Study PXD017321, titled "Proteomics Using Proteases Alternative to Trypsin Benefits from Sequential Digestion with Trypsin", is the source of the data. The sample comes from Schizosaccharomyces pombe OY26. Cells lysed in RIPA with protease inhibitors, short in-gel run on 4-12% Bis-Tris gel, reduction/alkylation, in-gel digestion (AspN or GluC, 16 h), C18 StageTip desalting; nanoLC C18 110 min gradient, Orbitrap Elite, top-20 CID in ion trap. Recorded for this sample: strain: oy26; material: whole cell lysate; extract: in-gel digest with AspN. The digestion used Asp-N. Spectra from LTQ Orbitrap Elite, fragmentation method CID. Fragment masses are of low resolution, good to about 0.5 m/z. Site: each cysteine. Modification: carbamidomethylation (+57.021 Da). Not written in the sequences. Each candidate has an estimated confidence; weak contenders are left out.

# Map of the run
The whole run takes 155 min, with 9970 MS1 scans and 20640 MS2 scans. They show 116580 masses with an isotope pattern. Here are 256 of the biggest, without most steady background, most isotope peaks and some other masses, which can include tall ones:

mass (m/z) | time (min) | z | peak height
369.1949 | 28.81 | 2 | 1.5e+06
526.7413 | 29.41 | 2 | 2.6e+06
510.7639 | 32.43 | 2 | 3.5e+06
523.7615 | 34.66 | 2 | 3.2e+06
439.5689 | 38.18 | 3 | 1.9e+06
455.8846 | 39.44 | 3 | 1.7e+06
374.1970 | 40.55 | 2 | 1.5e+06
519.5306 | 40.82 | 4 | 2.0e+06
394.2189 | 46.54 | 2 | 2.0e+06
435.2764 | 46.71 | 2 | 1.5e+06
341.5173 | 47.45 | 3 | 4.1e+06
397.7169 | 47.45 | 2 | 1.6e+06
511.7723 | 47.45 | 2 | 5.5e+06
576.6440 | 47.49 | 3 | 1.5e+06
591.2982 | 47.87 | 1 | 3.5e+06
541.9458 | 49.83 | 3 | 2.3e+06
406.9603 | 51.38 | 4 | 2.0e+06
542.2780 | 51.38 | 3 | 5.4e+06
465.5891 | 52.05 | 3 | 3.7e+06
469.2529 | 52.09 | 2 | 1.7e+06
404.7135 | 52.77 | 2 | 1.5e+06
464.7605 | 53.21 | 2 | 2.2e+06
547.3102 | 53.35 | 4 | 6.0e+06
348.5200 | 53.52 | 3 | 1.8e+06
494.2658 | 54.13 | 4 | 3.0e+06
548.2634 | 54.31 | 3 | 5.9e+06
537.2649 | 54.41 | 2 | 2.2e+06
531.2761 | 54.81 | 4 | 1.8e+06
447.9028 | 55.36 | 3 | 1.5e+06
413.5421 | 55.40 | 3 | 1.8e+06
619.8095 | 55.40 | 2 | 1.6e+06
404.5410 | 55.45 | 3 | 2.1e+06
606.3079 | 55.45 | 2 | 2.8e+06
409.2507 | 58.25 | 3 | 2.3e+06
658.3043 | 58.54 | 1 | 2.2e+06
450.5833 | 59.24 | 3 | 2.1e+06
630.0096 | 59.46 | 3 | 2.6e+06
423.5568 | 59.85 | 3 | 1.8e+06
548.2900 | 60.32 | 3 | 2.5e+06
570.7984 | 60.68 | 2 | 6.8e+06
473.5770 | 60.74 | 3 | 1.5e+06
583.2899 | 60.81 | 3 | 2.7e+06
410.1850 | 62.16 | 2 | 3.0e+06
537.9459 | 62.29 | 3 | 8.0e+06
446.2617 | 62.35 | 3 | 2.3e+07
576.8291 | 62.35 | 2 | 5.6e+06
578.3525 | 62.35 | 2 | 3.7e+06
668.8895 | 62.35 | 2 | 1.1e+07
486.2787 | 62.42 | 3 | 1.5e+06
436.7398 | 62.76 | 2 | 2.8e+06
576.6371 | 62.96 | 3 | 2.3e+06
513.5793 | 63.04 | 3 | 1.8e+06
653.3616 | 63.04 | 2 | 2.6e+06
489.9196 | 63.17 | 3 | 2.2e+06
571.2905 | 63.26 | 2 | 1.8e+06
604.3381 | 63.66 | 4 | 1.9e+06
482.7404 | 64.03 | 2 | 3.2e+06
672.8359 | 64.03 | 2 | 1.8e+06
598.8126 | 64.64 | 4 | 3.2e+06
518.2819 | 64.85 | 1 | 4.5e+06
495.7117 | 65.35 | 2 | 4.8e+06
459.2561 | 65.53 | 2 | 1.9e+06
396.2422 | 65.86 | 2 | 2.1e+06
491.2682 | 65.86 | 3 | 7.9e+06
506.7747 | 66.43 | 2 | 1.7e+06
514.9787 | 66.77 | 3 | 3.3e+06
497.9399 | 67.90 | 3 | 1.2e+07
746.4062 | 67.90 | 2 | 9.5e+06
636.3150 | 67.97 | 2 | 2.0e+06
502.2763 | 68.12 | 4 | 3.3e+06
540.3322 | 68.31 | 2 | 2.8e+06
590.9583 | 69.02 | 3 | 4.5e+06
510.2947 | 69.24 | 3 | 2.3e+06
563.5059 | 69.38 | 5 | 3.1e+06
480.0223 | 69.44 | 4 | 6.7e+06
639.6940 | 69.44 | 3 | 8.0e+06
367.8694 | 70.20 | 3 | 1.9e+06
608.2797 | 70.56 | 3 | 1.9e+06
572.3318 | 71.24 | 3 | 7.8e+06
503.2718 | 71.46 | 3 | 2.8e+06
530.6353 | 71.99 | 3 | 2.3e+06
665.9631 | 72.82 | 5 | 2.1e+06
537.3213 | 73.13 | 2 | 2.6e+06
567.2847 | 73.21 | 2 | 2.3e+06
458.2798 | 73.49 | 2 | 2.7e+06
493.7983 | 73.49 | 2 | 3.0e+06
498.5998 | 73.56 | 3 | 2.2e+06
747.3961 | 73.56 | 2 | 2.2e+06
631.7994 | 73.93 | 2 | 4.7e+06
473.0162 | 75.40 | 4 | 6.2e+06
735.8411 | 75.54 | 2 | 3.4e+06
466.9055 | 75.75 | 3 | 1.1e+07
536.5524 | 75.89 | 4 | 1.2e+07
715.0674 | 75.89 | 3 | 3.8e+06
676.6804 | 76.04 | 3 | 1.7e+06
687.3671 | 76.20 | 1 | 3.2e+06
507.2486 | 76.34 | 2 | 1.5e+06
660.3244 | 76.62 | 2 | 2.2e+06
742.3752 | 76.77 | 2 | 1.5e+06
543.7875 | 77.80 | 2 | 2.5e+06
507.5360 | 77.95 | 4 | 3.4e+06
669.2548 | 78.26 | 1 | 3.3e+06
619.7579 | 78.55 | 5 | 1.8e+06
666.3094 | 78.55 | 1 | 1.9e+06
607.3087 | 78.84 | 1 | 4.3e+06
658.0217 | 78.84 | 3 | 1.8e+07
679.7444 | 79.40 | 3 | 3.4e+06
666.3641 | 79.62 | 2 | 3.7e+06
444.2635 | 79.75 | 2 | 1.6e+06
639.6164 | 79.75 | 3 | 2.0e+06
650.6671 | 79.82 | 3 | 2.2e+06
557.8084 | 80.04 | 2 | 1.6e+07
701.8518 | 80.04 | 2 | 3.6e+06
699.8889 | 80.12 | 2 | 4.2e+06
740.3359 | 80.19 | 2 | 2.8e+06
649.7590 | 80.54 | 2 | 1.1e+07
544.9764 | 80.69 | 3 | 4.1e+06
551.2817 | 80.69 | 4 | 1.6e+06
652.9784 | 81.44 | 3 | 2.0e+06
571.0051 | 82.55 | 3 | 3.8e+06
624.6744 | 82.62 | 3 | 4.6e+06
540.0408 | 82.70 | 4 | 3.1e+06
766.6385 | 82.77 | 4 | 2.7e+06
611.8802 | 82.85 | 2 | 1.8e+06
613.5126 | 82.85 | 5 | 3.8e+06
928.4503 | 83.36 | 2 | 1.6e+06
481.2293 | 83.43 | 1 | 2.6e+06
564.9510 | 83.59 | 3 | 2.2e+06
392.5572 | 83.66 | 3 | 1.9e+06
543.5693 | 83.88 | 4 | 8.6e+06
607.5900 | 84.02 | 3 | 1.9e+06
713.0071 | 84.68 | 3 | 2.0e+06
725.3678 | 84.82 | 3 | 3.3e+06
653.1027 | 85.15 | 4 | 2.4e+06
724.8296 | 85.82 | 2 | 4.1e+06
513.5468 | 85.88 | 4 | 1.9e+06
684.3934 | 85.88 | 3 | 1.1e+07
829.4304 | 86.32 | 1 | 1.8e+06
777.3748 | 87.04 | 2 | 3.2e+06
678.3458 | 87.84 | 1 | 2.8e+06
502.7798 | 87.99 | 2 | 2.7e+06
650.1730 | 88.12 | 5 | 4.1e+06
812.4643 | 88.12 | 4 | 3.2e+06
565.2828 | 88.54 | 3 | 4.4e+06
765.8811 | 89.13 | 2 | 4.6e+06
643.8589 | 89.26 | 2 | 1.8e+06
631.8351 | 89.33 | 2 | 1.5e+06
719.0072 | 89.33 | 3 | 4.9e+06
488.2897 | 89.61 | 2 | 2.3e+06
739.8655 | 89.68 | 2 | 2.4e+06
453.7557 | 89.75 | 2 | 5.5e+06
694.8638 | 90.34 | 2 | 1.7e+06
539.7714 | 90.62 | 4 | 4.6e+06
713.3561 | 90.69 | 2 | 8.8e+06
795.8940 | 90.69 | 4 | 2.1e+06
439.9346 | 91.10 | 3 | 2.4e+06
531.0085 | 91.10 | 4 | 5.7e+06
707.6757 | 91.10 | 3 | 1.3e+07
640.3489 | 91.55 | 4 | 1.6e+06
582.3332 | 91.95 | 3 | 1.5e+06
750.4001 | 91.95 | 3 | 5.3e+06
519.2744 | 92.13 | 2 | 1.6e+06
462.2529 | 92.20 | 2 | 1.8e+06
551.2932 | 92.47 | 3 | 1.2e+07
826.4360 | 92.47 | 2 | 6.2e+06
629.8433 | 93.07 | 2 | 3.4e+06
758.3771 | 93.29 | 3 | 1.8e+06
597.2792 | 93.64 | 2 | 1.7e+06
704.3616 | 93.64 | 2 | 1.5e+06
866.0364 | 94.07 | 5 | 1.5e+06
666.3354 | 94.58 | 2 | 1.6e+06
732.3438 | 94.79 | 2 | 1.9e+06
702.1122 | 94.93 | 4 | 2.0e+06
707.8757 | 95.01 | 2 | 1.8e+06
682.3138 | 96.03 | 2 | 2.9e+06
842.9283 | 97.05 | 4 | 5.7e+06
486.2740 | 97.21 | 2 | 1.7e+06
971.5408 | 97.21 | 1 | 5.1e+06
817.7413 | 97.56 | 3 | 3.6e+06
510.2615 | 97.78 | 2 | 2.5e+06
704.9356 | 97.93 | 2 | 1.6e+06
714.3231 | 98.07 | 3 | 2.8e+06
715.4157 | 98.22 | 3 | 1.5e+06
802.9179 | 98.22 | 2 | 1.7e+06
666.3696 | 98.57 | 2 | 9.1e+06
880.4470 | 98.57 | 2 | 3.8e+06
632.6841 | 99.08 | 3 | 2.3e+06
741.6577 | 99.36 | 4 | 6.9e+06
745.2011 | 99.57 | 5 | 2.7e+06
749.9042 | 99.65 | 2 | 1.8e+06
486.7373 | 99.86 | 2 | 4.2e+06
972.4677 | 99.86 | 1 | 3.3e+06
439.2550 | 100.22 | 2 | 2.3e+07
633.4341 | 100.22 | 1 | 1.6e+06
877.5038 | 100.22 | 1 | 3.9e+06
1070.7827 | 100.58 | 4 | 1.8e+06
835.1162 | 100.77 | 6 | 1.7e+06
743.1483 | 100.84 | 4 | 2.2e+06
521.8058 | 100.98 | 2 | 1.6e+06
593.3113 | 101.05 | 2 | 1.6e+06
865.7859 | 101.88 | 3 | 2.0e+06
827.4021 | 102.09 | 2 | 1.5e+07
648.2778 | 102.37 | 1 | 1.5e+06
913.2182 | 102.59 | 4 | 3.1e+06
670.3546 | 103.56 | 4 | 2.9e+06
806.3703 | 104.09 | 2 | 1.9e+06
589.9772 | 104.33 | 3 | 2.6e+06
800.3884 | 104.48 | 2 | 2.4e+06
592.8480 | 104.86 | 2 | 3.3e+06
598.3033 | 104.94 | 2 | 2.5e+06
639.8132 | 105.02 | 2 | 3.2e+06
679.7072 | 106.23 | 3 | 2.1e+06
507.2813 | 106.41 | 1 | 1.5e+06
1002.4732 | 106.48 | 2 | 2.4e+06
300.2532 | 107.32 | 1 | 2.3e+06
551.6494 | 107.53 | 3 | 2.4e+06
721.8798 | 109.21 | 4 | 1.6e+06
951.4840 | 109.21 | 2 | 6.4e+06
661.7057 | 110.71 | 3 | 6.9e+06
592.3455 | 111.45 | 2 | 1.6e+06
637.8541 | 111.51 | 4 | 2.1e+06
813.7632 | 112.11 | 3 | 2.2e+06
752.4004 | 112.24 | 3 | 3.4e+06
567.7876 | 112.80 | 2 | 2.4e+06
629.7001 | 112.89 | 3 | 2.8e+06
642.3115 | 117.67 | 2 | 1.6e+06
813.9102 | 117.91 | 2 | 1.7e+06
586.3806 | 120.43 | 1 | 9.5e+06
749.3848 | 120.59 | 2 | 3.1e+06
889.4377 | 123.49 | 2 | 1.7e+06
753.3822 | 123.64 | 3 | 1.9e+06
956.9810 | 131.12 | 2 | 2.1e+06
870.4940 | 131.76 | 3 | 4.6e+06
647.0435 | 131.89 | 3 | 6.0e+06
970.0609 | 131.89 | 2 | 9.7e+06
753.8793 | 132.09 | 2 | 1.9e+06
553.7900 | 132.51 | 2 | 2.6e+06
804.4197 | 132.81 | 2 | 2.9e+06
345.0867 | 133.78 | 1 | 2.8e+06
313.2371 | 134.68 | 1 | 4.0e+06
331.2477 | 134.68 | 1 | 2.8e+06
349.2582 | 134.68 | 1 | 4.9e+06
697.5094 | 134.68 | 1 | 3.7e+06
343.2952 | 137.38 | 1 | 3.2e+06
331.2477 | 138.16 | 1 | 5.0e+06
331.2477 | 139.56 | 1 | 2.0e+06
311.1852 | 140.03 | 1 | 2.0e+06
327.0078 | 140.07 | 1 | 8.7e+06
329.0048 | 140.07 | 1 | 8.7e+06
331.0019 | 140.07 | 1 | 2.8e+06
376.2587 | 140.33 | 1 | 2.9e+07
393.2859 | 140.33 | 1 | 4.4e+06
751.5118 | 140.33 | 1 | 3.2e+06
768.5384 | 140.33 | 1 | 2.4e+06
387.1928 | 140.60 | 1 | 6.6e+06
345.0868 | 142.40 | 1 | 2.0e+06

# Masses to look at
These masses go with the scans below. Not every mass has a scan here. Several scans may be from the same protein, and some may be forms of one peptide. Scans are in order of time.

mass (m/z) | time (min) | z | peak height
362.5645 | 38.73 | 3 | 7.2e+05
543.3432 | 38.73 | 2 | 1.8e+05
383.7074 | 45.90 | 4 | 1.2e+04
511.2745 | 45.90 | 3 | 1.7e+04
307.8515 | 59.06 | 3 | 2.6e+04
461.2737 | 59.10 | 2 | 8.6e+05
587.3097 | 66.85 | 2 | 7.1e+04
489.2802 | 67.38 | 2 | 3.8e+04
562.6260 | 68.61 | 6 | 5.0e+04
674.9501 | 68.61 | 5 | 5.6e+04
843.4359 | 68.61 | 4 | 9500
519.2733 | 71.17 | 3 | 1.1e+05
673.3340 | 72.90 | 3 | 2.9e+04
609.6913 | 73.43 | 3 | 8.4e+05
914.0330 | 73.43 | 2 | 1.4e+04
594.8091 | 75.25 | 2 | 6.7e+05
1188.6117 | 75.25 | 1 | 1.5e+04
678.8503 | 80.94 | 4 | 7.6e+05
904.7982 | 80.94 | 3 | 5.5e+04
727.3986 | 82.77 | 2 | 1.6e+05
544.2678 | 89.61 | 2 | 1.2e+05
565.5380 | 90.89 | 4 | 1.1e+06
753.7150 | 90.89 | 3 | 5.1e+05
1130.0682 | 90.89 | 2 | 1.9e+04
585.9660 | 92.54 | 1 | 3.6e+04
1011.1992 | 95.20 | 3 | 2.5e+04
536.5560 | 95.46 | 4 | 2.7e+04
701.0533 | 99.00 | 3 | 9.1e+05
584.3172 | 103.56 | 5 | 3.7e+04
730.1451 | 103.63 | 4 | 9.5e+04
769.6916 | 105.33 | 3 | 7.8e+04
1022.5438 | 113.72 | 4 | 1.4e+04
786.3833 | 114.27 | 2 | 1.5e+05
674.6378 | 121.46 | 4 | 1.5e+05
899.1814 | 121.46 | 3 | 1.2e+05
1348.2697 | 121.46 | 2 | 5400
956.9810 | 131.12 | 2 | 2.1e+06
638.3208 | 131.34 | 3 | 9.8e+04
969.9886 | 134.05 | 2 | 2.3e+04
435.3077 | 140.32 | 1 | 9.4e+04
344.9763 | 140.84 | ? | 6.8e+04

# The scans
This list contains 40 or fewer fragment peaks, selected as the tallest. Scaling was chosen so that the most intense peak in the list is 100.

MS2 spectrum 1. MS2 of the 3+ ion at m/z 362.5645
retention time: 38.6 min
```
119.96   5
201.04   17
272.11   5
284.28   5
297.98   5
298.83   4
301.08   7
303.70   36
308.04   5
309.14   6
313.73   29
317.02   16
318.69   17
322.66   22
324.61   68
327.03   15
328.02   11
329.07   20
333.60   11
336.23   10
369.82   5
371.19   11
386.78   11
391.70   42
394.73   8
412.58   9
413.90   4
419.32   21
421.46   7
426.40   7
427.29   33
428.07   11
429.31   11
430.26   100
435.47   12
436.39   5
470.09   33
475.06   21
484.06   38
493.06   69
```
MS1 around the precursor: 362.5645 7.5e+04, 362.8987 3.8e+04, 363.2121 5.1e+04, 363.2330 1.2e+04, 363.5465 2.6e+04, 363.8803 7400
Fragment ions:
ion	m/z
y1	119.96
b2	272.11
y8^3+	324.61
b3	371.19
b7^2+	427.29
b4	470.09
b8^2+	484.06
Candidate: DRVVVRKLT [probable, 90%]
From: Probable delta-1-pyrroline-5-carboxylate dehydrogenase (SPBC24C6.04, O74766)

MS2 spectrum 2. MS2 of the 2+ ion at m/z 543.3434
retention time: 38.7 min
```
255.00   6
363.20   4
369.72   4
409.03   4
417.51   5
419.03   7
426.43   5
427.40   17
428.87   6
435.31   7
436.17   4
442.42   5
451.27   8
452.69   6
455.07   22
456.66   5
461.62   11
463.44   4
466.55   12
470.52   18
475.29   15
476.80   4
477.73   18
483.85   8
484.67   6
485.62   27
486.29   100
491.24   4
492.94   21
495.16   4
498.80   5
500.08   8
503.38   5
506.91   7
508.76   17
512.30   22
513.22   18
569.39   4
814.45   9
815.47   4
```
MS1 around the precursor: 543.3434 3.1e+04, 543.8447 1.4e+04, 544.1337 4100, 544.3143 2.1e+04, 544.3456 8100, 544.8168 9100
Same neutral mass as scan 1, in a different charge state and at about the same time. Shared peaks include scan 1's b4, b7^2+ and b8^2+.
Fragment ions:
ion	m/z
b2-NH3	255.00
b7^2+	427.40
b4	470.52
b8^2+	483.85
y8^2+	486.29
b5	569.39
y7	814.45
y7 iso1	815.47
Candidate: DRVVVRKLT [secure, 99%]
From: Probable delta-1-pyrroline-5-carboxylate dehydrogenase (SPBC24C6.04, O74766)

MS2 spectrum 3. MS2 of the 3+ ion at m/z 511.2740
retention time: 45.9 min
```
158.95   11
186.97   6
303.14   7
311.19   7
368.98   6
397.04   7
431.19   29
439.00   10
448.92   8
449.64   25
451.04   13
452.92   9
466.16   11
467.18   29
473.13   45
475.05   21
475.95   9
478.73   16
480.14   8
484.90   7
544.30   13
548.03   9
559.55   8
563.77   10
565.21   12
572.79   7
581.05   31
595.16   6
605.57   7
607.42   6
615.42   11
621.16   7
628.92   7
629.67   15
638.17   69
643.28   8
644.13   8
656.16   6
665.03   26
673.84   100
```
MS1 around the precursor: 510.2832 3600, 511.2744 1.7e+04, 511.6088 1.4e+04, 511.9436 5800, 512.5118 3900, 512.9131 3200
Fragment ions:
ion	m/z
a2	158.95
b2	186.97
y2	303.14
y3	431.19
y7^2+	439.00
y13^3+	473.13
y4	544.30
y10^2+	581.05
y5 or b12^2+	615.42
y11^2+	638.17
b7	656.16
y12^2+	673.84
Candidate: DAANGRAFNALKQR [secure, 99%]
From: Eukaryotic translation initiation factor 3 subunit C (nip1, O14164)

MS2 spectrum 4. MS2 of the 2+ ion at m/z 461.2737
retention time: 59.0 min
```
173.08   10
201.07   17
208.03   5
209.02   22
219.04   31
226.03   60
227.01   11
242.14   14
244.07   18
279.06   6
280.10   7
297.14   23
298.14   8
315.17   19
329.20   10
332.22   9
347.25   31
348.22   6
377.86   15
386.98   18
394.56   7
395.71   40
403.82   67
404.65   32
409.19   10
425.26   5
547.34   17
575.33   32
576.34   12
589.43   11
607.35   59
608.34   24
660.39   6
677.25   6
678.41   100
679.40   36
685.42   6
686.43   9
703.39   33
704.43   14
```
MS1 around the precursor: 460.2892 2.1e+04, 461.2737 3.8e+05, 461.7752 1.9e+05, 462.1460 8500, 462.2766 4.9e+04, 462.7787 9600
Fragment ions:
ion	m/z
y2-H2O	201.07
y2	219.04
b2-H2O	226.03
b2	244.07
b3-H2O	297.14
b3	315.17
y3-H2O	329.20
y3	347.25
b7^2+	395.71
y7^2+	403.82
a5	547.34
b5	575.33
b5 iso1	576.34
y5	607.35
y5 iso1	608.34
y6-H2O	660.39
y6	678.41
y6 iso1	679.40
b6-H2O	685.42
b6-NH3	686.43
b6	703.39
b6 iso1	704.43
Candidate: DKAFIKSL [secure, 99%]
From: Eukaryotic translation initiation factor 3 subunit C (nip1, O14164)

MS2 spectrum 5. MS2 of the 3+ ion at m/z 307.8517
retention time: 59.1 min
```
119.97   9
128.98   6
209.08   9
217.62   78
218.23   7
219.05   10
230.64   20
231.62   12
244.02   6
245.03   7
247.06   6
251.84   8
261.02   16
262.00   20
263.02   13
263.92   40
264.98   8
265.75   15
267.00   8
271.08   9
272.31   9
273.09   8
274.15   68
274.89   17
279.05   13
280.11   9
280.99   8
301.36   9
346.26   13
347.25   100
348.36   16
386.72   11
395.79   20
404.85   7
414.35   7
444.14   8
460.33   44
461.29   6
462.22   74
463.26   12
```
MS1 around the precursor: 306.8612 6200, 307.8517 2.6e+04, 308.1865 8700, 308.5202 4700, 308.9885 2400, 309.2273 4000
Same neutral mass as scan 4, in a different charge state and at about the same time. Recurring here: scan 4's b2, b7^2+, y2 and y3.
Fragment ions:
ion	m/z
imm F	119.97
y2	219.05
y4^2+	230.64
b2	244.02
y3	347.25
b7^2+	395.79
y4	460.33
y4 iso1	461.29
b4	462.22
b4 iso1	463.26
Candidate: DKAFIKSL [secure, 99%]
From: Eukaryotic translation initiation factor 3 subunit C (nip1, O14164)

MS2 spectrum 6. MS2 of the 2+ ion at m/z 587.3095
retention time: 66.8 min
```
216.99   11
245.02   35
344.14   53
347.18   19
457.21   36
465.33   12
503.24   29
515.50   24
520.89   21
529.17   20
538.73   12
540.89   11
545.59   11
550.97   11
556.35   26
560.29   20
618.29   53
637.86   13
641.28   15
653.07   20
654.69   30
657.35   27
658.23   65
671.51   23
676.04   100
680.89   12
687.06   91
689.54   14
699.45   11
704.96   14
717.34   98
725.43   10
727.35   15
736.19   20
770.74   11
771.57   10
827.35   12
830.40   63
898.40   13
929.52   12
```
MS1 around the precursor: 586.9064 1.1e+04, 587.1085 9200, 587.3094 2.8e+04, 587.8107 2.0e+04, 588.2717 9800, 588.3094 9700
Fragment ions:
ion	m/z
a2	216.99
b2	245.02
b3	344.14
y3	347.18
b4	457.21
y9^2+	465.33
y5	503.24
b5	556.35
y6	618.29
y7	717.34
b8	827.35
y8	830.40
b9	898.40
y9	929.52
Candidate: DEVIVDGVATR [secure, 99%]
From: Eukaryotic translation initiation factor 3 subunit C (nip1, O14164)

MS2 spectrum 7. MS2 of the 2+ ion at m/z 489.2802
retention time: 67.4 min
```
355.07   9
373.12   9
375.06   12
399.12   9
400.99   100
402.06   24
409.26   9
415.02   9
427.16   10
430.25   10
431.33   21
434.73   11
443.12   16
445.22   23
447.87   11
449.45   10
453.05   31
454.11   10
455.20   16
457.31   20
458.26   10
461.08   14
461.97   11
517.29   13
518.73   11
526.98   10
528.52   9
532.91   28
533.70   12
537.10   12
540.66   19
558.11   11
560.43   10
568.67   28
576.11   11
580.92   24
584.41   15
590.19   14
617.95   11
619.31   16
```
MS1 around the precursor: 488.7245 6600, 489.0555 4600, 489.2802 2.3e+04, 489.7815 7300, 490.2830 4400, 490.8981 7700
Fragment ions: no ion series assigned
Candidate: unknown

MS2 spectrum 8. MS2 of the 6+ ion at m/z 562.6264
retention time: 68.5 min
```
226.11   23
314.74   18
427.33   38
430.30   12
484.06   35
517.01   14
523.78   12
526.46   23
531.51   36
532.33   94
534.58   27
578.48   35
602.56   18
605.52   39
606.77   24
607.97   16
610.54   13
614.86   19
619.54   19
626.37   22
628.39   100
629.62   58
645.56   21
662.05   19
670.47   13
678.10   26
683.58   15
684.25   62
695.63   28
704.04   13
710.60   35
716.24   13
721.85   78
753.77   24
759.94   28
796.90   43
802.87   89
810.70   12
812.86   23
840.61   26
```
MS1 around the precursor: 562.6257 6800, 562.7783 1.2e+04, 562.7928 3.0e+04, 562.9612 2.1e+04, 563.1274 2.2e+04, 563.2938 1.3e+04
Fragment ions:
ion	m/z
y7^2+	314.74
y9^2+	427.33
y10^2+	484.06
y6	531.51
y12^2+	605.52
y7	628.39
y13^2+	662.05
y16^2+	810.70
Candidate: DIDRYRKDPEGFMKPAELNEIPKPAGKAGQ [probable, 90%]
From: Eukaryotic translation initiation factor 3 subunit C (nip1, O14164)

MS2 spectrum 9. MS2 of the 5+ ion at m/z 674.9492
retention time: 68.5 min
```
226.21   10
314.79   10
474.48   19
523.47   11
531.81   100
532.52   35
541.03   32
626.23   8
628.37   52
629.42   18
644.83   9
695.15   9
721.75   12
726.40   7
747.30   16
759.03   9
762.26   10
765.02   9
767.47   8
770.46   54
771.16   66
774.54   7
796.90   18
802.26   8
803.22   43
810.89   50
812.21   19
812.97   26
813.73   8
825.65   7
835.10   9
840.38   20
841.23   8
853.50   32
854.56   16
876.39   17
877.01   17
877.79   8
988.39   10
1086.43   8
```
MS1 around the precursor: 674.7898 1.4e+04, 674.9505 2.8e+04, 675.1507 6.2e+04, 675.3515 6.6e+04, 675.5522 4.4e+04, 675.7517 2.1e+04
Same neutral mass as scan 8, at another charge and at about the same time. Recurring here: that scan's y7, y7^2+ and y16^2+.
Fragment ions:
ion	m/z
y7^2+	314.79
b7^2+	474.48
b8^2+	531.81
y16^3+	541.03
y7	628.37
y7 iso1	629.42
b10^2+	644.83
y20^3+	695.15
b18^3+	721.75
y14^2+	726.40
b12^2+	747.30
y15^2+	762.26
y22^3+	770.46
y16^2+	810.89
b21^3+	840.38
y9	853.50
y9 iso1	854.56
b14^2+	876.39
Candidate: DIDRYRKDPEGFMKPAELNEIPKPAGKAGQ [probable, 90%]
From: Eukaryotic translation initiation factor 3 subunit C (nip1, O14164)

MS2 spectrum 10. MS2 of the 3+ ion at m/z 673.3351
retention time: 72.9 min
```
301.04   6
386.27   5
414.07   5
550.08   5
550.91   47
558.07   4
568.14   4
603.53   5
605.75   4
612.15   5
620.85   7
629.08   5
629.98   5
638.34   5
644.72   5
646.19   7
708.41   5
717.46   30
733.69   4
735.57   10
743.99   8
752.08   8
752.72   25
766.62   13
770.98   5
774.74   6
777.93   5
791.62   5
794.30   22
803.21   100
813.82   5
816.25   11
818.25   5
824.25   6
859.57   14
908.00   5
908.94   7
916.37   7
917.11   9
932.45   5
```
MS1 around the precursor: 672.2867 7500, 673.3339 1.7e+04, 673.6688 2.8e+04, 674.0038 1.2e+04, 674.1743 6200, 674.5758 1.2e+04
Fragment ions:
ion	m/z
b3	301.04
b4	414.07
y13^2+	752.72
y14-H2O^2+ or y14-NH3^2+	794.30
y14^2+	803.21
y15^2+	859.57
y16^2+	916.37
Candidate: DANITALPKPEPKMYENS [probable, 90%]
From: Uncharacterized protein C594.02c (SPCC594.02c, O74505)

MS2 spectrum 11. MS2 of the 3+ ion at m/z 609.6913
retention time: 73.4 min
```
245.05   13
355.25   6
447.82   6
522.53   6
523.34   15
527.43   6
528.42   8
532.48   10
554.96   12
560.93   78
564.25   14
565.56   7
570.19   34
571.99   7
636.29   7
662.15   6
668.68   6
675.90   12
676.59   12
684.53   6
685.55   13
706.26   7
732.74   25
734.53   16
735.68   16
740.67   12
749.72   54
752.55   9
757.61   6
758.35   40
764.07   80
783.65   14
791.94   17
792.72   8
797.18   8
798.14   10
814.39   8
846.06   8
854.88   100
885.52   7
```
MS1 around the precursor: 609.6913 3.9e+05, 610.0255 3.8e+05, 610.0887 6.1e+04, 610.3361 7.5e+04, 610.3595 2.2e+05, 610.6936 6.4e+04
Fragment ions:
ion	m/z
b2	245.05
y15^3+	528.42
b15^3+	532.48
b16^3+ or b5-NH3	570.19
b10^2+	571.99
y7 or b12^2+	685.55
y14^2+	735.68
b14-H2O^2+	740.67
b14^2+	749.72
y15^2+	791.94
b15^2+	798.14
b7	814.39
b16^2+	854.88
y9	885.52
Candidate: DELTKQVKSLKVGAPLT [secure, 99%]
From: Probable delta-1-pyrroline-5-carboxylate dehydrogenase (SPBC24C6.04, O74766)

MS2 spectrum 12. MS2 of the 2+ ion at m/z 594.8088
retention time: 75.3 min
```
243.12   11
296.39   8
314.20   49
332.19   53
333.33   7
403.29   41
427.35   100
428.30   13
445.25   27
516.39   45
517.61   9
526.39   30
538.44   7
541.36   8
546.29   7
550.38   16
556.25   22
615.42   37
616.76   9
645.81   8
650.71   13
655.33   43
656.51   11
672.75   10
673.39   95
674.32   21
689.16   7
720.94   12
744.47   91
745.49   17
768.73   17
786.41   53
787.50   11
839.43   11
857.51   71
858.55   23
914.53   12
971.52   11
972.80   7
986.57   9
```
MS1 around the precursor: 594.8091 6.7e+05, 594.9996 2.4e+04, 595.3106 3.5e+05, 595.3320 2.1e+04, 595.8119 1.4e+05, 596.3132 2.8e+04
Fragment ions:
ion	m/z
y4-H2O or b3-H2O	314.20
b3 or y4	332.19
y5	403.29
b4	445.25
y6	516.39
a5	546.29
b11^2+	550.38
b5-H2O	556.25
y7	615.42
b6-H2O	655.33
b6-H2O iso1	656.51
b6	673.39
b6 iso1	674.32
y8	744.47
y8 iso1	745.49
b7	786.41
b7 iso1	787.50
b8-H2O	839.43
y9	857.51
y9 iso1	858.55
b9	914.53
b10	971.52
y10	986.57
Candidate: DSEIEVLAGGKA [secure, 99%]
From: Probable delta-1-pyrroline-5-carboxylate dehydrogenase (SPBC24C6.04, O74766)

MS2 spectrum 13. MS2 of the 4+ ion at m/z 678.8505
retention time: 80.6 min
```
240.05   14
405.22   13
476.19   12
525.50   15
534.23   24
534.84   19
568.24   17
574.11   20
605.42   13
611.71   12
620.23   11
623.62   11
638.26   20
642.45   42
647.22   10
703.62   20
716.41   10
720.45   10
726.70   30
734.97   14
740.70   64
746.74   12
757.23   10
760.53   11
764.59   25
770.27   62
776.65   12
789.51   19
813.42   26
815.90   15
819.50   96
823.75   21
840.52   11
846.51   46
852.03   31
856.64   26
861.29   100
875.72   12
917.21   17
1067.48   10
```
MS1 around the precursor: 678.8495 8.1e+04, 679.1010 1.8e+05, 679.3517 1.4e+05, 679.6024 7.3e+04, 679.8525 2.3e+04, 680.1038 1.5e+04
Fragment ions:
ion	m/z
b2-H2O	240.05
b3	405.22
b4	476.19
y10^2+	534.23
y16^3+	574.11
b5	605.42
y17^3+	611.71
y19^3+	703.62
y20^3+	746.74
y21^3+	770.27
y14^2+	776.65
y22^3+	819.50
b14^2+	823.75
b22^3+	846.51
y17^2+	917.21
y10	1067.48
Candidate: (+42.01)-SQFAEFKLPAIKNEPPKHYGPNSA [secure, 99%]
From: Probable delta-1-pyrroline-5-carboxylate dehydrogenase (SPBC24C6.04, O74766)

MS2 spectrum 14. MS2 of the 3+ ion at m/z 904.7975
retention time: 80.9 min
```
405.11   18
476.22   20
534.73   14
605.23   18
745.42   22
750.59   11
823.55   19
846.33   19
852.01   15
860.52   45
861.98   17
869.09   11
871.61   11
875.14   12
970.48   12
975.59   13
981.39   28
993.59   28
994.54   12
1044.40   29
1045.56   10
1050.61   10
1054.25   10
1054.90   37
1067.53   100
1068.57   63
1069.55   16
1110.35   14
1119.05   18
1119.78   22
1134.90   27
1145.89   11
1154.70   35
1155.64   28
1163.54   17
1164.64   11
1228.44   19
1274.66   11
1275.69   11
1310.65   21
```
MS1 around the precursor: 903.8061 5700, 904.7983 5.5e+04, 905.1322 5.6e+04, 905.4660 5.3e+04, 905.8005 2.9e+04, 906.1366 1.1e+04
Same neutral mass as scan 13, in a different charge state and at about the same time. Shared peaks include scan 13's b3, b4, b5, b14^2+, b22^3+ and y10.
Fragment ions:
ion	m/z
b3	405.11
b4	476.22
b5	605.23
y7	745.42
b14^2+	823.55
b22^3+	846.33
y16^2+	860.52
y23^3+	861.98
b23^3+	875.14
y9	970.48
b17-H2O^2+ or b8-H2O	975.59
y18^2+	981.39
b8	993.59
b8 iso1	994.54
y10-NH3	1050.61
y19^2+	1054.90
y10	1067.53
y10 iso1	1068.57
y20^2+	1119.05
b19^2+	1134.90
y21^2+	1154.70
b20^2+	1163.54
y22^2+	1228.44
b11	1274.66
b11 iso1	1275.69
y12	1310.65
Candidate: (+42.01)-SQFAEFKLPAIKNEPPKHYGPNSA [secure, 99%]
From: Probable delta-1-pyrroline-5-carboxylate dehydrogenase (SPBC24C6.04, O74766)

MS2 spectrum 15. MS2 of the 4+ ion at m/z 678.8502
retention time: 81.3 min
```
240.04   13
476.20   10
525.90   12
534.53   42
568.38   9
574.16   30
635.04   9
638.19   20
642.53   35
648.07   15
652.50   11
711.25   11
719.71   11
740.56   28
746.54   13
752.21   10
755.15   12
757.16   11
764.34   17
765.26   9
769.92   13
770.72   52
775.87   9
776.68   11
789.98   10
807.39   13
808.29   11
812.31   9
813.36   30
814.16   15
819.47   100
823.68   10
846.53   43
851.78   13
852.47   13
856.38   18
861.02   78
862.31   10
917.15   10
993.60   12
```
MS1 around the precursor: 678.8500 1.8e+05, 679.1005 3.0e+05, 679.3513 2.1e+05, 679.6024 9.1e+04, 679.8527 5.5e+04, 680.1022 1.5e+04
Same neutral mass as scan 14, in a different charge state and at about the same time. Recurring here: scan 14's b4, b8, b14^2+ and b22^3+.
Fragment ions:
ion	m/z
b2-H2O	240.04
b4	476.20
y10^2+	534.53
y16^3+	574.16
b11^2+	638.19
y13^2+	719.71
y20^3+	746.54
b6	752.21
y14^2+	776.68
y15^2+	812.31
y22^3+	819.47
b14^2+	823.68
b22^3+	846.53
y17^2+	917.15
b8	993.60
Candidate: (+42.01)-SQFAEFKLPAIKNEPPKHYGPNSA [secure, 99%]
From: Probable delta-1-pyrroline-5-carboxylate dehydrogenase (SPBC24C6.04, O74766)

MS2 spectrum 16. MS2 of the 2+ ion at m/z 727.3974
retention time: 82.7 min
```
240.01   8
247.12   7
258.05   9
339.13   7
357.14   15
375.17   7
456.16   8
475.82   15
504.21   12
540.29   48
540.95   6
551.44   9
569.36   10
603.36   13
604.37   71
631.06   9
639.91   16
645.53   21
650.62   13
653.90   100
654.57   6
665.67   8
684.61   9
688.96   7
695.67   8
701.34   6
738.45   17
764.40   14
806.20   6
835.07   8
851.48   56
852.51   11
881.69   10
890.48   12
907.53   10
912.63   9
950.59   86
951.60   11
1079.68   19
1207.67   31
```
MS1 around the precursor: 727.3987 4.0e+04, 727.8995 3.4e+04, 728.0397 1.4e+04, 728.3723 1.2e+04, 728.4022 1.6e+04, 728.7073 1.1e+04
Fragment ions:
ion	m/z
y2	247.12
y3-H2O	357.14
y3	375.17
b9^2+	475.82
y4	504.21
b10^2+	540.29
y5	603.36
b11^2+	604.37
b12^2+	653.90
b7	738.45
b8	851.48
b8 iso1	852.51
b9	950.59
b9 iso1	951.60
b10	1079.68
b11	1207.67
Candidate: DANPKIVIVEQVE [secure, 99%]
From: Eukaryotic translation initiation factor 3 subunit C (nip1, O14164)

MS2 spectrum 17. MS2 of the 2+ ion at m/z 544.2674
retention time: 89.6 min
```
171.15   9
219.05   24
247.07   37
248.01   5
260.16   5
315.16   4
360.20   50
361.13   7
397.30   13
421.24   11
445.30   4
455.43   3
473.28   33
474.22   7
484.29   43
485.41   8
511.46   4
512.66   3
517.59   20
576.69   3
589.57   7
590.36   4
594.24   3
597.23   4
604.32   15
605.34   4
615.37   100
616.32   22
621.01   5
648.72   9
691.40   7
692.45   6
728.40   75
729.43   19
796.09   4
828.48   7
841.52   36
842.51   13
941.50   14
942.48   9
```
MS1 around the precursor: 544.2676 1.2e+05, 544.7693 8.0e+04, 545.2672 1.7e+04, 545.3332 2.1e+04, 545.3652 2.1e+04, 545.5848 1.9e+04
Fragment ions:
ion	m/z
a2	219.05
b2	247.07
y2	260.16
b3	360.20
b3 iso1	361.13
y3	397.30
y7^2+	421.24
a4	445.30
b4	473.28
b4 iso1	474.22
y4	484.29
y4 iso1	485.41
y5-H2O	597.23
b5	604.32
b5 iso1	605.34
y5	615.37
y5 iso1	616.32
b6	691.40
y6	728.40
y6 iso1	729.43
b7	828.48
y7	841.52
y7 iso1	842.51
b8	941.50
b8 iso1	942.48
Candidate: DMLLMSHLQ [secure, 99%]
From: Eukaryotic translation initiation factor 3 subunit C (nip1, O14164)

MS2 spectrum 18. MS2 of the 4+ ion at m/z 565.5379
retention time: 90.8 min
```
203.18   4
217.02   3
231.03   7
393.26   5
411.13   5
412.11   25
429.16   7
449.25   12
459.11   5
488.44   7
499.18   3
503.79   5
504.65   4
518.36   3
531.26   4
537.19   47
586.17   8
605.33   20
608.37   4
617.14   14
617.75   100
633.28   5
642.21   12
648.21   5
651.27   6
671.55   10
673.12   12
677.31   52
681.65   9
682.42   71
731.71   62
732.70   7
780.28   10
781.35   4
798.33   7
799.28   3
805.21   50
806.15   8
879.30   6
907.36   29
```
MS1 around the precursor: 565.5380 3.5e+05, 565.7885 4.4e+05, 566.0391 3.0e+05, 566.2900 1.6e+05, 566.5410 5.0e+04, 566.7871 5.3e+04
Fragment ions:
ion	m/z
a2	203.18
b2	231.03
y11^3+ or y7^2+	412.11
b4-H2O	429.16
b8^2+ or y12-H2O^3+	449.25
y9^2+	518.36
y14^3+	537.19
y15^3+	586.17
y5-H2O or y16^3+	605.33
y11^2+	617.75
b6-H2O	633.28
y17-H2O^3+	642.21
y17^3+	648.21
b6	651.27
y12-H2O^2+	673.12
y18^3+	677.31
y12^2+	681.65
y13^2+	731.71
b7-H2O	780.28
b7-H2O iso1	781.35
b7	798.33
b7 iso1	799.28
y14^2+	805.21
y16^2+	907.36
Candidate: DDSEGFFVEPTVLLSKNPKH [secure, 99%]
From: Probable delta-1-pyrroline-5-carboxylate dehydrogenase (SPBC24C6.04, O74766)

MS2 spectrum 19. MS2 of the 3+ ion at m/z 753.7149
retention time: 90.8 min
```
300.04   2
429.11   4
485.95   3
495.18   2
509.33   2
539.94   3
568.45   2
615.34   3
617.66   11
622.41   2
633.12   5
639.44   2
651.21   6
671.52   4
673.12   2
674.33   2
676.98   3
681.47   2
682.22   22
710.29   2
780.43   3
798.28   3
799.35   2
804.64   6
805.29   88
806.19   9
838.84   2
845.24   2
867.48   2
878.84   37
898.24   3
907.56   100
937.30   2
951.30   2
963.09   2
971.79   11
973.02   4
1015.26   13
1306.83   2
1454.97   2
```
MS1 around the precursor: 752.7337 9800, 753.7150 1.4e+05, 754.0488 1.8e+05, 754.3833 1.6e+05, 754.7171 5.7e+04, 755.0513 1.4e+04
The same neutral mass as scan 18, at another charge and at about the same time. The peaks in common include scan 18's b6, b7, y11^2+ and y14^2+.
Fragment ions:
ion	m/z
b3-H2O	300.04
b4-H2O	429.11
y4	495.18
y11^2+	617.66
b6-H2O	633.12
b6	651.21
y12^2+	682.22
y6	710.29
b7-H2O	780.43
b7	798.28
b7 iso1	799.35
y14^2+	805.29
y15^2+	878.84
y16-H2O^2+	898.24
y17^2+	971.79
y18^2+	1015.26
Candidate: DDSEGFFVEPTVLLSKNPKH [secure, 99%]
From: Probable delta-1-pyrroline-5-carboxylate dehydrogenase (SPBC24C6.04, O74766)

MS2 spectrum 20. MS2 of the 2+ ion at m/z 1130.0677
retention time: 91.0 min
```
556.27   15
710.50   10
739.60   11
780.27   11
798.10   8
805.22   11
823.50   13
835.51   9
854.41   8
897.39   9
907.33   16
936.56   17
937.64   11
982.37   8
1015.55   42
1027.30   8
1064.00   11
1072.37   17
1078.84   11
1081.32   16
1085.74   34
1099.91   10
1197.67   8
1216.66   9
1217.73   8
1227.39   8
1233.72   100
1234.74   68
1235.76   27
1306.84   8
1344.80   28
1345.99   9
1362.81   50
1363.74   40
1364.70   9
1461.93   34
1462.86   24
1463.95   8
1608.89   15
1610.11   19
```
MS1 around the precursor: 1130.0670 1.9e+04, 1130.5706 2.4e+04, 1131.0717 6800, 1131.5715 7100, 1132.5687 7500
Fragment ions:
ion	m/z
y6	710.50
b7-H2O	780.27
y14^2+	805.22
y7	823.50
b8	897.39
y16^2+	907.33
y8	936.56
y8 iso1	937.64
y11-NH3	1216.66
y11-NH3 iso1	1217.73
y11	1233.72
y11 iso1	1234.74
y12-H2O	1344.80
y12-H2O iso1	1345.99
y12	1362.81
y12 iso1	1363.74
y13	1461.93
y13 iso1	1462.86
y14	1608.89
Candidate: DDSEGFFVEPTVLLSKNPKH [probable, 90%]
From: Probable delta-1-pyrroline-5-carboxylate dehydrogenase (SPBC24C6.04, O74766)

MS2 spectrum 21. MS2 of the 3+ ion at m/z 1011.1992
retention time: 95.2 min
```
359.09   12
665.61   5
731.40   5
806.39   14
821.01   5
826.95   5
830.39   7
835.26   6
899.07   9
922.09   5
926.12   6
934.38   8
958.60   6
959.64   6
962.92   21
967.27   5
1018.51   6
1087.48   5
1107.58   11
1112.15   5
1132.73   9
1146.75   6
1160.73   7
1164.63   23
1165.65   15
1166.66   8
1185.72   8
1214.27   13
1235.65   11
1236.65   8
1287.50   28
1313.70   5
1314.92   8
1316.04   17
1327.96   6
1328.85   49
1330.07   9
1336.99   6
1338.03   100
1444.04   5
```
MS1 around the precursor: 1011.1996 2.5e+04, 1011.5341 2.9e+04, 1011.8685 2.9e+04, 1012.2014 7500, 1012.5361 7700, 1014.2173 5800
Fragment ions:
ion	m/z
y3	359.09
b7	731.40
b8	830.39
b16^2+	835.26
b17^2+	899.07
b18^2+	934.38
b9	958.60
b27^3+	962.92
b10	1087.48
y10	1164.63
y10 iso1	1165.65
y11	1235.65
y11 iso1	1236.65
b12	1313.70
Candidate: DISTTGRVKELLGQGIQAPKFGQFTPDQ [probable, 90%]
From: Eukaryotic translation initiation factor 3 subunit C (nip1, O14164)

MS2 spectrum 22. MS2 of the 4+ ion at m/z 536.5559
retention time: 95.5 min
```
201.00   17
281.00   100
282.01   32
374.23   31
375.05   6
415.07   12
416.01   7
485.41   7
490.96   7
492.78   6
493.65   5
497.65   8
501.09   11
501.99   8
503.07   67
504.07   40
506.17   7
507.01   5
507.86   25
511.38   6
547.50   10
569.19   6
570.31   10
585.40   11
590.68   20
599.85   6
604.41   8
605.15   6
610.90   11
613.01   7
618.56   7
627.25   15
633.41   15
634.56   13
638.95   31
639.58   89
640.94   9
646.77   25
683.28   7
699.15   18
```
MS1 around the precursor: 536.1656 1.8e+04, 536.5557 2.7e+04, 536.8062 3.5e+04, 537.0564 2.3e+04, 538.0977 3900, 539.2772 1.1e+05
Fragment ions:
ion	m/z
a2	201.00
y7^2+ or b9^3+	374.23
y14^3+	547.50
y11^2+	604.41
b16^3+	646.77
b11^2+	699.15
Candidate: DIFKYLRAIFEARGKKST [probable, 90%]
From: Eukaryotic translation initiation factor 3 subunit C (nip1, O14164)

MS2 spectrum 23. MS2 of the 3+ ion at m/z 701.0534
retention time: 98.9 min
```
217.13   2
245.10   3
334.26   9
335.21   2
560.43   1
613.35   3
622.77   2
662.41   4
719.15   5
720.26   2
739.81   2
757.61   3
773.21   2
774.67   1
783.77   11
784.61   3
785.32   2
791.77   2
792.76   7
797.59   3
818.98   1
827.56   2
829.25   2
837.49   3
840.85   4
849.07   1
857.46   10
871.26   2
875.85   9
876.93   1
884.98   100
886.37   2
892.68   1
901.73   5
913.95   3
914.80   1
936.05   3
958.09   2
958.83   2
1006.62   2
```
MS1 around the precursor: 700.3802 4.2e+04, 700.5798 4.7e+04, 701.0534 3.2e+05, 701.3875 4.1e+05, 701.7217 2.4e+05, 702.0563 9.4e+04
Fragment ions:
ion	m/z
y3	334.26
b16-H2O^2+ or b16-NH3^2+	875.85
b16^2+	884.98
y16^2+	901.73
b18^2+	1006.62
Candidate: DAIEAALRGKKVWESLPFA [secure, 99%]
From: Probable delta-1-pyrroline-5-carboxylate dehydrogenase (SPBC24C6.04, O74766)

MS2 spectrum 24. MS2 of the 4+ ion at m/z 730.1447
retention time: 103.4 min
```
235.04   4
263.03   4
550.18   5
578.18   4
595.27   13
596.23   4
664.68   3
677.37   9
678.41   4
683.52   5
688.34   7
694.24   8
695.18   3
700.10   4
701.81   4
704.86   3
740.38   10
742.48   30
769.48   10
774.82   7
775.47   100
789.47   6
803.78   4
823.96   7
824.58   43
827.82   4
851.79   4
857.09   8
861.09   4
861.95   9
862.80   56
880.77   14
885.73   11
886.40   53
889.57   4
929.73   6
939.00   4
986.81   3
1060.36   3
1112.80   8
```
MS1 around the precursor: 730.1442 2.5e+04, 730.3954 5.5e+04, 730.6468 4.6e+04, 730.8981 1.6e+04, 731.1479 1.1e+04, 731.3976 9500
Fragment ions:
ion	m/z
a2	235.04
b2	263.03
b5-NH3	578.18
b5	595.27
b5 iso1	596.23
b6-NH3	677.37
b6-NH3 iso1	678.41
b6	694.24
b6 iso1	695.18
b14^2+	742.48
y22-H2O^3+ or y22-NH3^3+	769.48
y22^3+	775.47
y23^3+	824.58
y16^2+	861.09
b23^3+	861.95
y17^2+	929.73
b10	1060.36
y21^2+ or b20-H2O^2+	1112.80
Candidate: DFANFVGPVIHQASFNKLKKVLESAAS [probable, 90%]
From: Probable delta-1-pyrroline-5-carboxylate dehydrogenase (SPBC24C6.04, O74766)

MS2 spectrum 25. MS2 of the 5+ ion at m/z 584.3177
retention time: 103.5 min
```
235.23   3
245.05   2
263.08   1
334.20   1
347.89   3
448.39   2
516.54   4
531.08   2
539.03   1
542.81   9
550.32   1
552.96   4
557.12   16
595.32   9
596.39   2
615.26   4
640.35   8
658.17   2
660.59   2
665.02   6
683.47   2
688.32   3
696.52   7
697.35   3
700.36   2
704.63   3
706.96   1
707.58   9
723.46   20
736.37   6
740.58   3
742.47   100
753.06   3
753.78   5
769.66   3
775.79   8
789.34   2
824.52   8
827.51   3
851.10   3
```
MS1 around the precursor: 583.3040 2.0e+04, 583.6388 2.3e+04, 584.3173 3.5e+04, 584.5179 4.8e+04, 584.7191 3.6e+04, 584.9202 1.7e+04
Fragment ions:
ion	m/z
a2	235.23
b5	595.32
b5 iso1	596.39
y20^3+ or a7	723.46
b14^2+	742.47
Candidate: DFANFVGPVIHQASFNKLKKVLESAAS [probable, 90%]
From: Probable delta-1-pyrroline-5-carboxylate dehydrogenase (SPBC24C6.04, O74766)

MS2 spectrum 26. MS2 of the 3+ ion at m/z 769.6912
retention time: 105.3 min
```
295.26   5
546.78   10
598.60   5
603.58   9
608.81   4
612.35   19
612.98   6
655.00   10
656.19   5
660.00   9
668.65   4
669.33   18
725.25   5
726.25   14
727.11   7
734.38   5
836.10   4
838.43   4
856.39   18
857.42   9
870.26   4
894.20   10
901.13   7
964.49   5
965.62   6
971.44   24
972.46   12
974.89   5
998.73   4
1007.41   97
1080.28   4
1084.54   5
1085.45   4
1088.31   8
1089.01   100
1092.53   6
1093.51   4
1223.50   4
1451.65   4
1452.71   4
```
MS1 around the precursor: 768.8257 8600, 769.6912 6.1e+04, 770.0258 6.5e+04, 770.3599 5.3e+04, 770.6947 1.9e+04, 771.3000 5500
Fragment ions:
ion	m/z
y2	295.26
b9^2+	546.78
b10-H2O^2+	603.58
b10^2+	612.35
b11-H2O^2+	660.00
b12^2+ or b18^3+	726.25
y7-H2O	838.43
y7	856.39
y7 iso1	857.42
b15^2+	894.20
y15^2+	901.13
b8	964.49
y16-H2O^2+	965.62
y8	971.44
y8 iso1	972.46
y16^2+	974.89
b17^2+	1007.41
y9	1084.54
b18^2+ or y18-NH3^2+	1088.31
b9	1092.53
b9 iso1	1093.51
b10	1223.50
b12	1451.65
b12 iso1	1452.71
Candidate: DDEFTRSLQMIDPHTPEYI [secure, 99%]
From: Eukaryotic translation initiation factor 3 subunit C (nip1, O14164)

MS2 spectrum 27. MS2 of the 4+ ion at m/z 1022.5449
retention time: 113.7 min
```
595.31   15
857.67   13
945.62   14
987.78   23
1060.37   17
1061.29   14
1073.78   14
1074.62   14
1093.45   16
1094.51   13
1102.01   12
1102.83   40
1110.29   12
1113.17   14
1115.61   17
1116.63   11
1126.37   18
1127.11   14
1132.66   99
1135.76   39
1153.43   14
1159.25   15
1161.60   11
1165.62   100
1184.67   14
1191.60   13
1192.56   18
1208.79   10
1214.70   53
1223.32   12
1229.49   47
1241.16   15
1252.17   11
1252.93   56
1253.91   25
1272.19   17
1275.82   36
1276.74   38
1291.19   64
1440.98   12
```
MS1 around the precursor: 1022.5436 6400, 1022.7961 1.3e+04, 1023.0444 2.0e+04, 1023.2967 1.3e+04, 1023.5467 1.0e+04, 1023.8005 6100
Fragment ions:
ion	m/z
b5	595.31
y9	857.67
y20^2+	987.78
y11	1073.78
b31^3+	1115.61
b33^3+	1191.60
y24^2+	1229.49
y36^3+	1252.17
b35^3+	1252.93
y13	1275.82
Candidate: DFANFVGPVIHQASFNKLKKVLESAASDSEIEVLAGGKA [probable, 90%]
From: Probable delta-1-pyrroline-5-carboxylate dehydrogenase (SPBC24C6.04, O74766)

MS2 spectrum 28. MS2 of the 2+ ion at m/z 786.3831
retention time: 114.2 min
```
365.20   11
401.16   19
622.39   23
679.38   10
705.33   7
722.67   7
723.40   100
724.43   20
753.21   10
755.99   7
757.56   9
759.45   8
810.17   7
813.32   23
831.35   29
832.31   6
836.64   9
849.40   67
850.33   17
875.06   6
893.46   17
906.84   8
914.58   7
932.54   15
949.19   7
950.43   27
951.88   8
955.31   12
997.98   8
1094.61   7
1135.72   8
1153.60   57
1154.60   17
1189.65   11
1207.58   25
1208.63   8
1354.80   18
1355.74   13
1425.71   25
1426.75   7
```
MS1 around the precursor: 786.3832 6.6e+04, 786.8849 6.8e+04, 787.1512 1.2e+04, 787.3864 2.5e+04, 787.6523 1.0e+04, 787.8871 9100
Fragment ions:
ion	m/z
y3	365.20
b4-H2O	401.16
y6	622.39
b6	679.38
y7-H2O	705.33
y7	723.40
y7 iso1	724.43
b8-H2O	831.35
b8-H2O iso1	832.31
y8	836.64
b8	849.40
b8 iso1	850.33
y9	893.46
b9-H2O	932.54
b9	950.43
b11	1094.61
y11	1153.60
y11 iso1	1154.60
b12-H2O	1189.65
b12	1207.58
b12 iso1	1208.63
b13	1354.80
y13	1355.74
b14	1425.71
b14 iso1	1426.75
Candidate: DTTTPYGLTGSIFAQ [secure, 99%]
From: Probable delta-1-pyrroline-5-carboxylate dehydrogenase (SPBC24C6.04, O74766)

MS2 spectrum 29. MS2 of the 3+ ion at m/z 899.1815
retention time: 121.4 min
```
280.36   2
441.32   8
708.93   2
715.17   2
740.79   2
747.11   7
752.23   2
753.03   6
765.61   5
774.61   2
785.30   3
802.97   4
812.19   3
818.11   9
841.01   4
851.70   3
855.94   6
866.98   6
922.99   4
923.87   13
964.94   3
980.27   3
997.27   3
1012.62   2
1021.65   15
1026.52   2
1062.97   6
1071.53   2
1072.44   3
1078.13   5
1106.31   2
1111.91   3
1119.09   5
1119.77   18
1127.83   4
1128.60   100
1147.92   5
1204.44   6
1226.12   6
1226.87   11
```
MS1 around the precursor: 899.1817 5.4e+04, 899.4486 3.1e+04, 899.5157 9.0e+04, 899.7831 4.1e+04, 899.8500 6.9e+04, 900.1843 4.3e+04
Fragment ions:
ion	m/z
y4	441.32
b22^3+	818.11
y8	851.70
b16^2+	922.99
b19^2+	1071.53
y20^2+ or b20-NH3^2+	1119.77
b20^2+	1128.60
b22^2+	1226.12
Candidate: DREGIVKAYKELEAELPVTIPVII [probable, 90%]
From: Probable delta-1-pyrroline-5-carboxylate dehydrogenase (SPBC24C6.04, O74766)

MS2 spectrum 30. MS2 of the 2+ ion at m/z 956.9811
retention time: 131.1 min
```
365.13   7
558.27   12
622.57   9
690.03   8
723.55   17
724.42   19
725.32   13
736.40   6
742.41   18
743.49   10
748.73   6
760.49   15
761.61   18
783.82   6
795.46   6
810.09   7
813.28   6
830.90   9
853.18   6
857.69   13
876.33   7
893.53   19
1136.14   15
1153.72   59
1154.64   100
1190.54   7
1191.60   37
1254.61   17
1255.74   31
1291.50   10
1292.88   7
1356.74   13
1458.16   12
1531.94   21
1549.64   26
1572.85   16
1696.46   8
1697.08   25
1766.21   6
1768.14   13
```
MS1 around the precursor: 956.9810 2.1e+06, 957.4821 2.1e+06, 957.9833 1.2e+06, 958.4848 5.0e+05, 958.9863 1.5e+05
Against scan 28, the neutral mass is about 341.20 Da heavier. The peaks in common include that scan's y3, y6, y7, y9 and y11. Shifted by that mass: scan 28's b8 to 1190.54 (b11 here), b9 to 1291.50 (b12 here).
Fragment ions:
ion	m/z
y3	365.13
b5	558.27
y6	622.57
y7	723.55
b7-H2O	742.41
b7-H2O iso1	743.49
b7	760.49
b8	857.69
y9-NH3	876.33
y9	893.53
y11	1153.72
b11	1190.54
y12	1254.61
b12	1291.50
Candidate: DLIDTTTPYGLTGSIFAQ [probable, 90%]
From: Probable delta-1-pyrroline-5-carboxylate dehydrogenase (SPBC24C6.04, O74766)

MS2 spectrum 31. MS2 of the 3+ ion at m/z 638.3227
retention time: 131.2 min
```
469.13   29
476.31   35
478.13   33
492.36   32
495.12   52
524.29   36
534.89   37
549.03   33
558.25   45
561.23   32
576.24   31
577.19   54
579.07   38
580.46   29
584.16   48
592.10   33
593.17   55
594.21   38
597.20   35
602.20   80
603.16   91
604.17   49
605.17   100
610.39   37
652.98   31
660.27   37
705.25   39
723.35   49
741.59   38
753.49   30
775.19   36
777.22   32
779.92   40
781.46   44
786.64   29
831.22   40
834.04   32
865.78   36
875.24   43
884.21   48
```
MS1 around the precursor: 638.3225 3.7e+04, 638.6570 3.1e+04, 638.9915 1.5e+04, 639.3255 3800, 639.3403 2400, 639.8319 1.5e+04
Fragment ions:
ion	m/z
y4	478.13
b5	558.25
y7	723.35
b15^2+	775.19
b17^2+	884.21
Candidate: DLIDTTTPYGLTGSIFAQ [uncertain, 60%]; alternatively anything else [uncertain, 40%]
From: Probable delta-1-pyrroline-5-carboxylate dehydrogenase (SPBC24C6.04, O74766), if the peptide is right

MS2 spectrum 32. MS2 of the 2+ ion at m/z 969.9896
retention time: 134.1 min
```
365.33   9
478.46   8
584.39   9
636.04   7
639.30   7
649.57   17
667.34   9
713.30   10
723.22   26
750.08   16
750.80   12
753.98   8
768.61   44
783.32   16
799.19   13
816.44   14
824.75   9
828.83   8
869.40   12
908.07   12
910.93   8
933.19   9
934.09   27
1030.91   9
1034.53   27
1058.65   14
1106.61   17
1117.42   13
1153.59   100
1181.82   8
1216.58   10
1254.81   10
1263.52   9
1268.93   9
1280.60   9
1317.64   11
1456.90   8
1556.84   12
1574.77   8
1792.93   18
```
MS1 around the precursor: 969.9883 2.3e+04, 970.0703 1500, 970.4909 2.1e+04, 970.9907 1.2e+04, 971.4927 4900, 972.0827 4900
Against scan 30, this peptide measures about 26.02 Da heavier. The peaks in common include scan 30's y3, y7, y11 and y12. Moved by the same mass: that scan's b5 to 584.39, b11 to 1216.58, b12 to 1317.64.
Fragment ions:
ion	m/z
y3	365.33
b5	584.39
b6-H2O	667.34
y7	723.22
y11	1153.59
b11	1216.58
y12	1254.81
b12	1317.64
y14	1456.90
b15-H2O	1556.84
b15	1574.77
b17	1792.93
Candidate: (+26.02)-DLIDTTTPYGLTGSIFAQ [probable, 85%]; alternatively anything else [outside chance, 15%]
From: Probable delta-1-pyrroline-5-carboxylate dehydrogenase (SPBC24C6.04, O74766)

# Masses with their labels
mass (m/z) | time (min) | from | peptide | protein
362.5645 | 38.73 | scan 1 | DRVVVRKLT | SPBC24C6.04
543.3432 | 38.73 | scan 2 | DRVVVRKLT | SPBC24C6.04
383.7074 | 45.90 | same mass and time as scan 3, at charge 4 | DAANGRAFNALKQR | nip1
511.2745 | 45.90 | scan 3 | DAANGRAFNALKQR | nip1
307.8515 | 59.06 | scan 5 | DKAFIKSL | nip1
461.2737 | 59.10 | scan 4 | DKAFIKSL | nip1
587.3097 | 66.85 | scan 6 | DEVIVDGVATR | nip1
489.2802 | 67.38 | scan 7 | unlabelled | -
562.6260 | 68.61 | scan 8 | DIDRYRKDPEGFMKPAELNEIPKPAGKAGQ | nip1
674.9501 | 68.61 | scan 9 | DIDRYRKDPEGFMKPAELNEIPKPAGKAGQ | nip1
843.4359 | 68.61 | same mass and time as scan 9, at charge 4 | DIDRYRKDPEGFMKPAELNEIPKPAGKAGQ | nip1
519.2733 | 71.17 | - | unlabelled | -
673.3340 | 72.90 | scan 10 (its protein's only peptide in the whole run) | DANITALPKPEPKMYENS | SPCC594.02c (rests on one peptide)
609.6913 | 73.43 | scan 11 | DELTKQVKSLKVGAPLT | SPBC24C6.04
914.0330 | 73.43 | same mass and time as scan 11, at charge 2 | DELTKQVKSLKVGAPLT | SPBC24C6.04
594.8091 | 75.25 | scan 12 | DSEIEVLAGGKA | SPBC24C6.04
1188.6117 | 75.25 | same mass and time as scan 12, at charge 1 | DSEIEVLAGGKA | SPBC24C6.04
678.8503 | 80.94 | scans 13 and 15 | (+42.01)-SQFAEFKLPAIKNEPPKHYGPNSA | SPBC24C6.04
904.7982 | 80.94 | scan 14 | (+42.01)-SQFAEFKLPAIKNEPPKHYGPNSA | SPBC24C6.04
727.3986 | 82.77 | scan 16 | DANPKIVIVEQVE | nip1
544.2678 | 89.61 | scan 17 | DMLLMSHLQ | nip1
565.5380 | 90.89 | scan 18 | DDSEGFFVEPTVLLSKNPKH | SPBC24C6.04
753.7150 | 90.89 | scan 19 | DDSEGFFVEPTVLLSKNPKH | SPBC24C6.04
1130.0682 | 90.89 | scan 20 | DDSEGFFVEPTVLLSKNPKH | SPBC24C6.04
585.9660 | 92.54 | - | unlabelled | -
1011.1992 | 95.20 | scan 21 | DISTTGRVKELLGQGIQAPKFGQFTPDQ | nip1
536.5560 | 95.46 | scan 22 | DIFKYLRAIFEARGKKST | nip1
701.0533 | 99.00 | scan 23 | DAIEAALRGKKVWESLPFA | SPBC24C6.04
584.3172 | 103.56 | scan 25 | DFANFVGPVIHQASFNKLKKVLESAAS | SPBC24C6.04
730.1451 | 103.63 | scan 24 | DFANFVGPVIHQASFNKLKKVLESAAS | SPBC24C6.04
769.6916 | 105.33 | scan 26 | DDEFTRSLQMIDPHTPEYI | nip1
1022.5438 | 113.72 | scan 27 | DFANFVGPVIHQASFNKLKKVLESAASDSEIEVLAGGKA | SPBC24C6.04
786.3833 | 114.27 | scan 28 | DTTTPYGLTGSIFAQ | SPBC24C6.04
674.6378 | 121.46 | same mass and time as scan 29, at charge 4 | DREGIVKAYKELEAELPVTIPVII | SPBC24C6.04
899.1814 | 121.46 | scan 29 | DREGIVKAYKELEAELPVTIPVII | SPBC24C6.04
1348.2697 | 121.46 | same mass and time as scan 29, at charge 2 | DREGIVKAYKELEAELPVTIPVII | SPBC24C6.04
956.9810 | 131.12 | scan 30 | DLIDTTTPYGLTGSIFAQ | SPBC24C6.04
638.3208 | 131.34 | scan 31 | DLIDTTTPYGLTGSIFAQ (uncertain) | SPBC24C6.04, if the peptide is right
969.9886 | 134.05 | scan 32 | (+26.02)-DLIDTTTPYGLTGSIFAQ | SPBC24C6.04
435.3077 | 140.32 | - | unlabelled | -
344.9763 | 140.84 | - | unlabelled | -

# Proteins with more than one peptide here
- Scans 1, 2, 11, 12, 13, 14, 15, 18, 19, 20, 23, 24, 25, 27, 28, 29, 30 and 32: 11 peptides of Probable delta-1-pyrroline-5-carboxylate dehydrogenase (SPBC24C6.04, O74766). These scans cover residues 2-49, 85-103, 351-426 and 453-479 of its 548 residues. Scan 31 may belong here too.
- Scans 3, 4, 5, 6, 8, 9, 16, 17, 21, 22 and 26: 9 peptides of Eukaryotic translation initiation factor 3 subunit C (nip1, O14164). These scans cover residues 241-262, 273-313, 332-349, 413-425, 459-477, 595-603 and 643-670 of its 918 residues.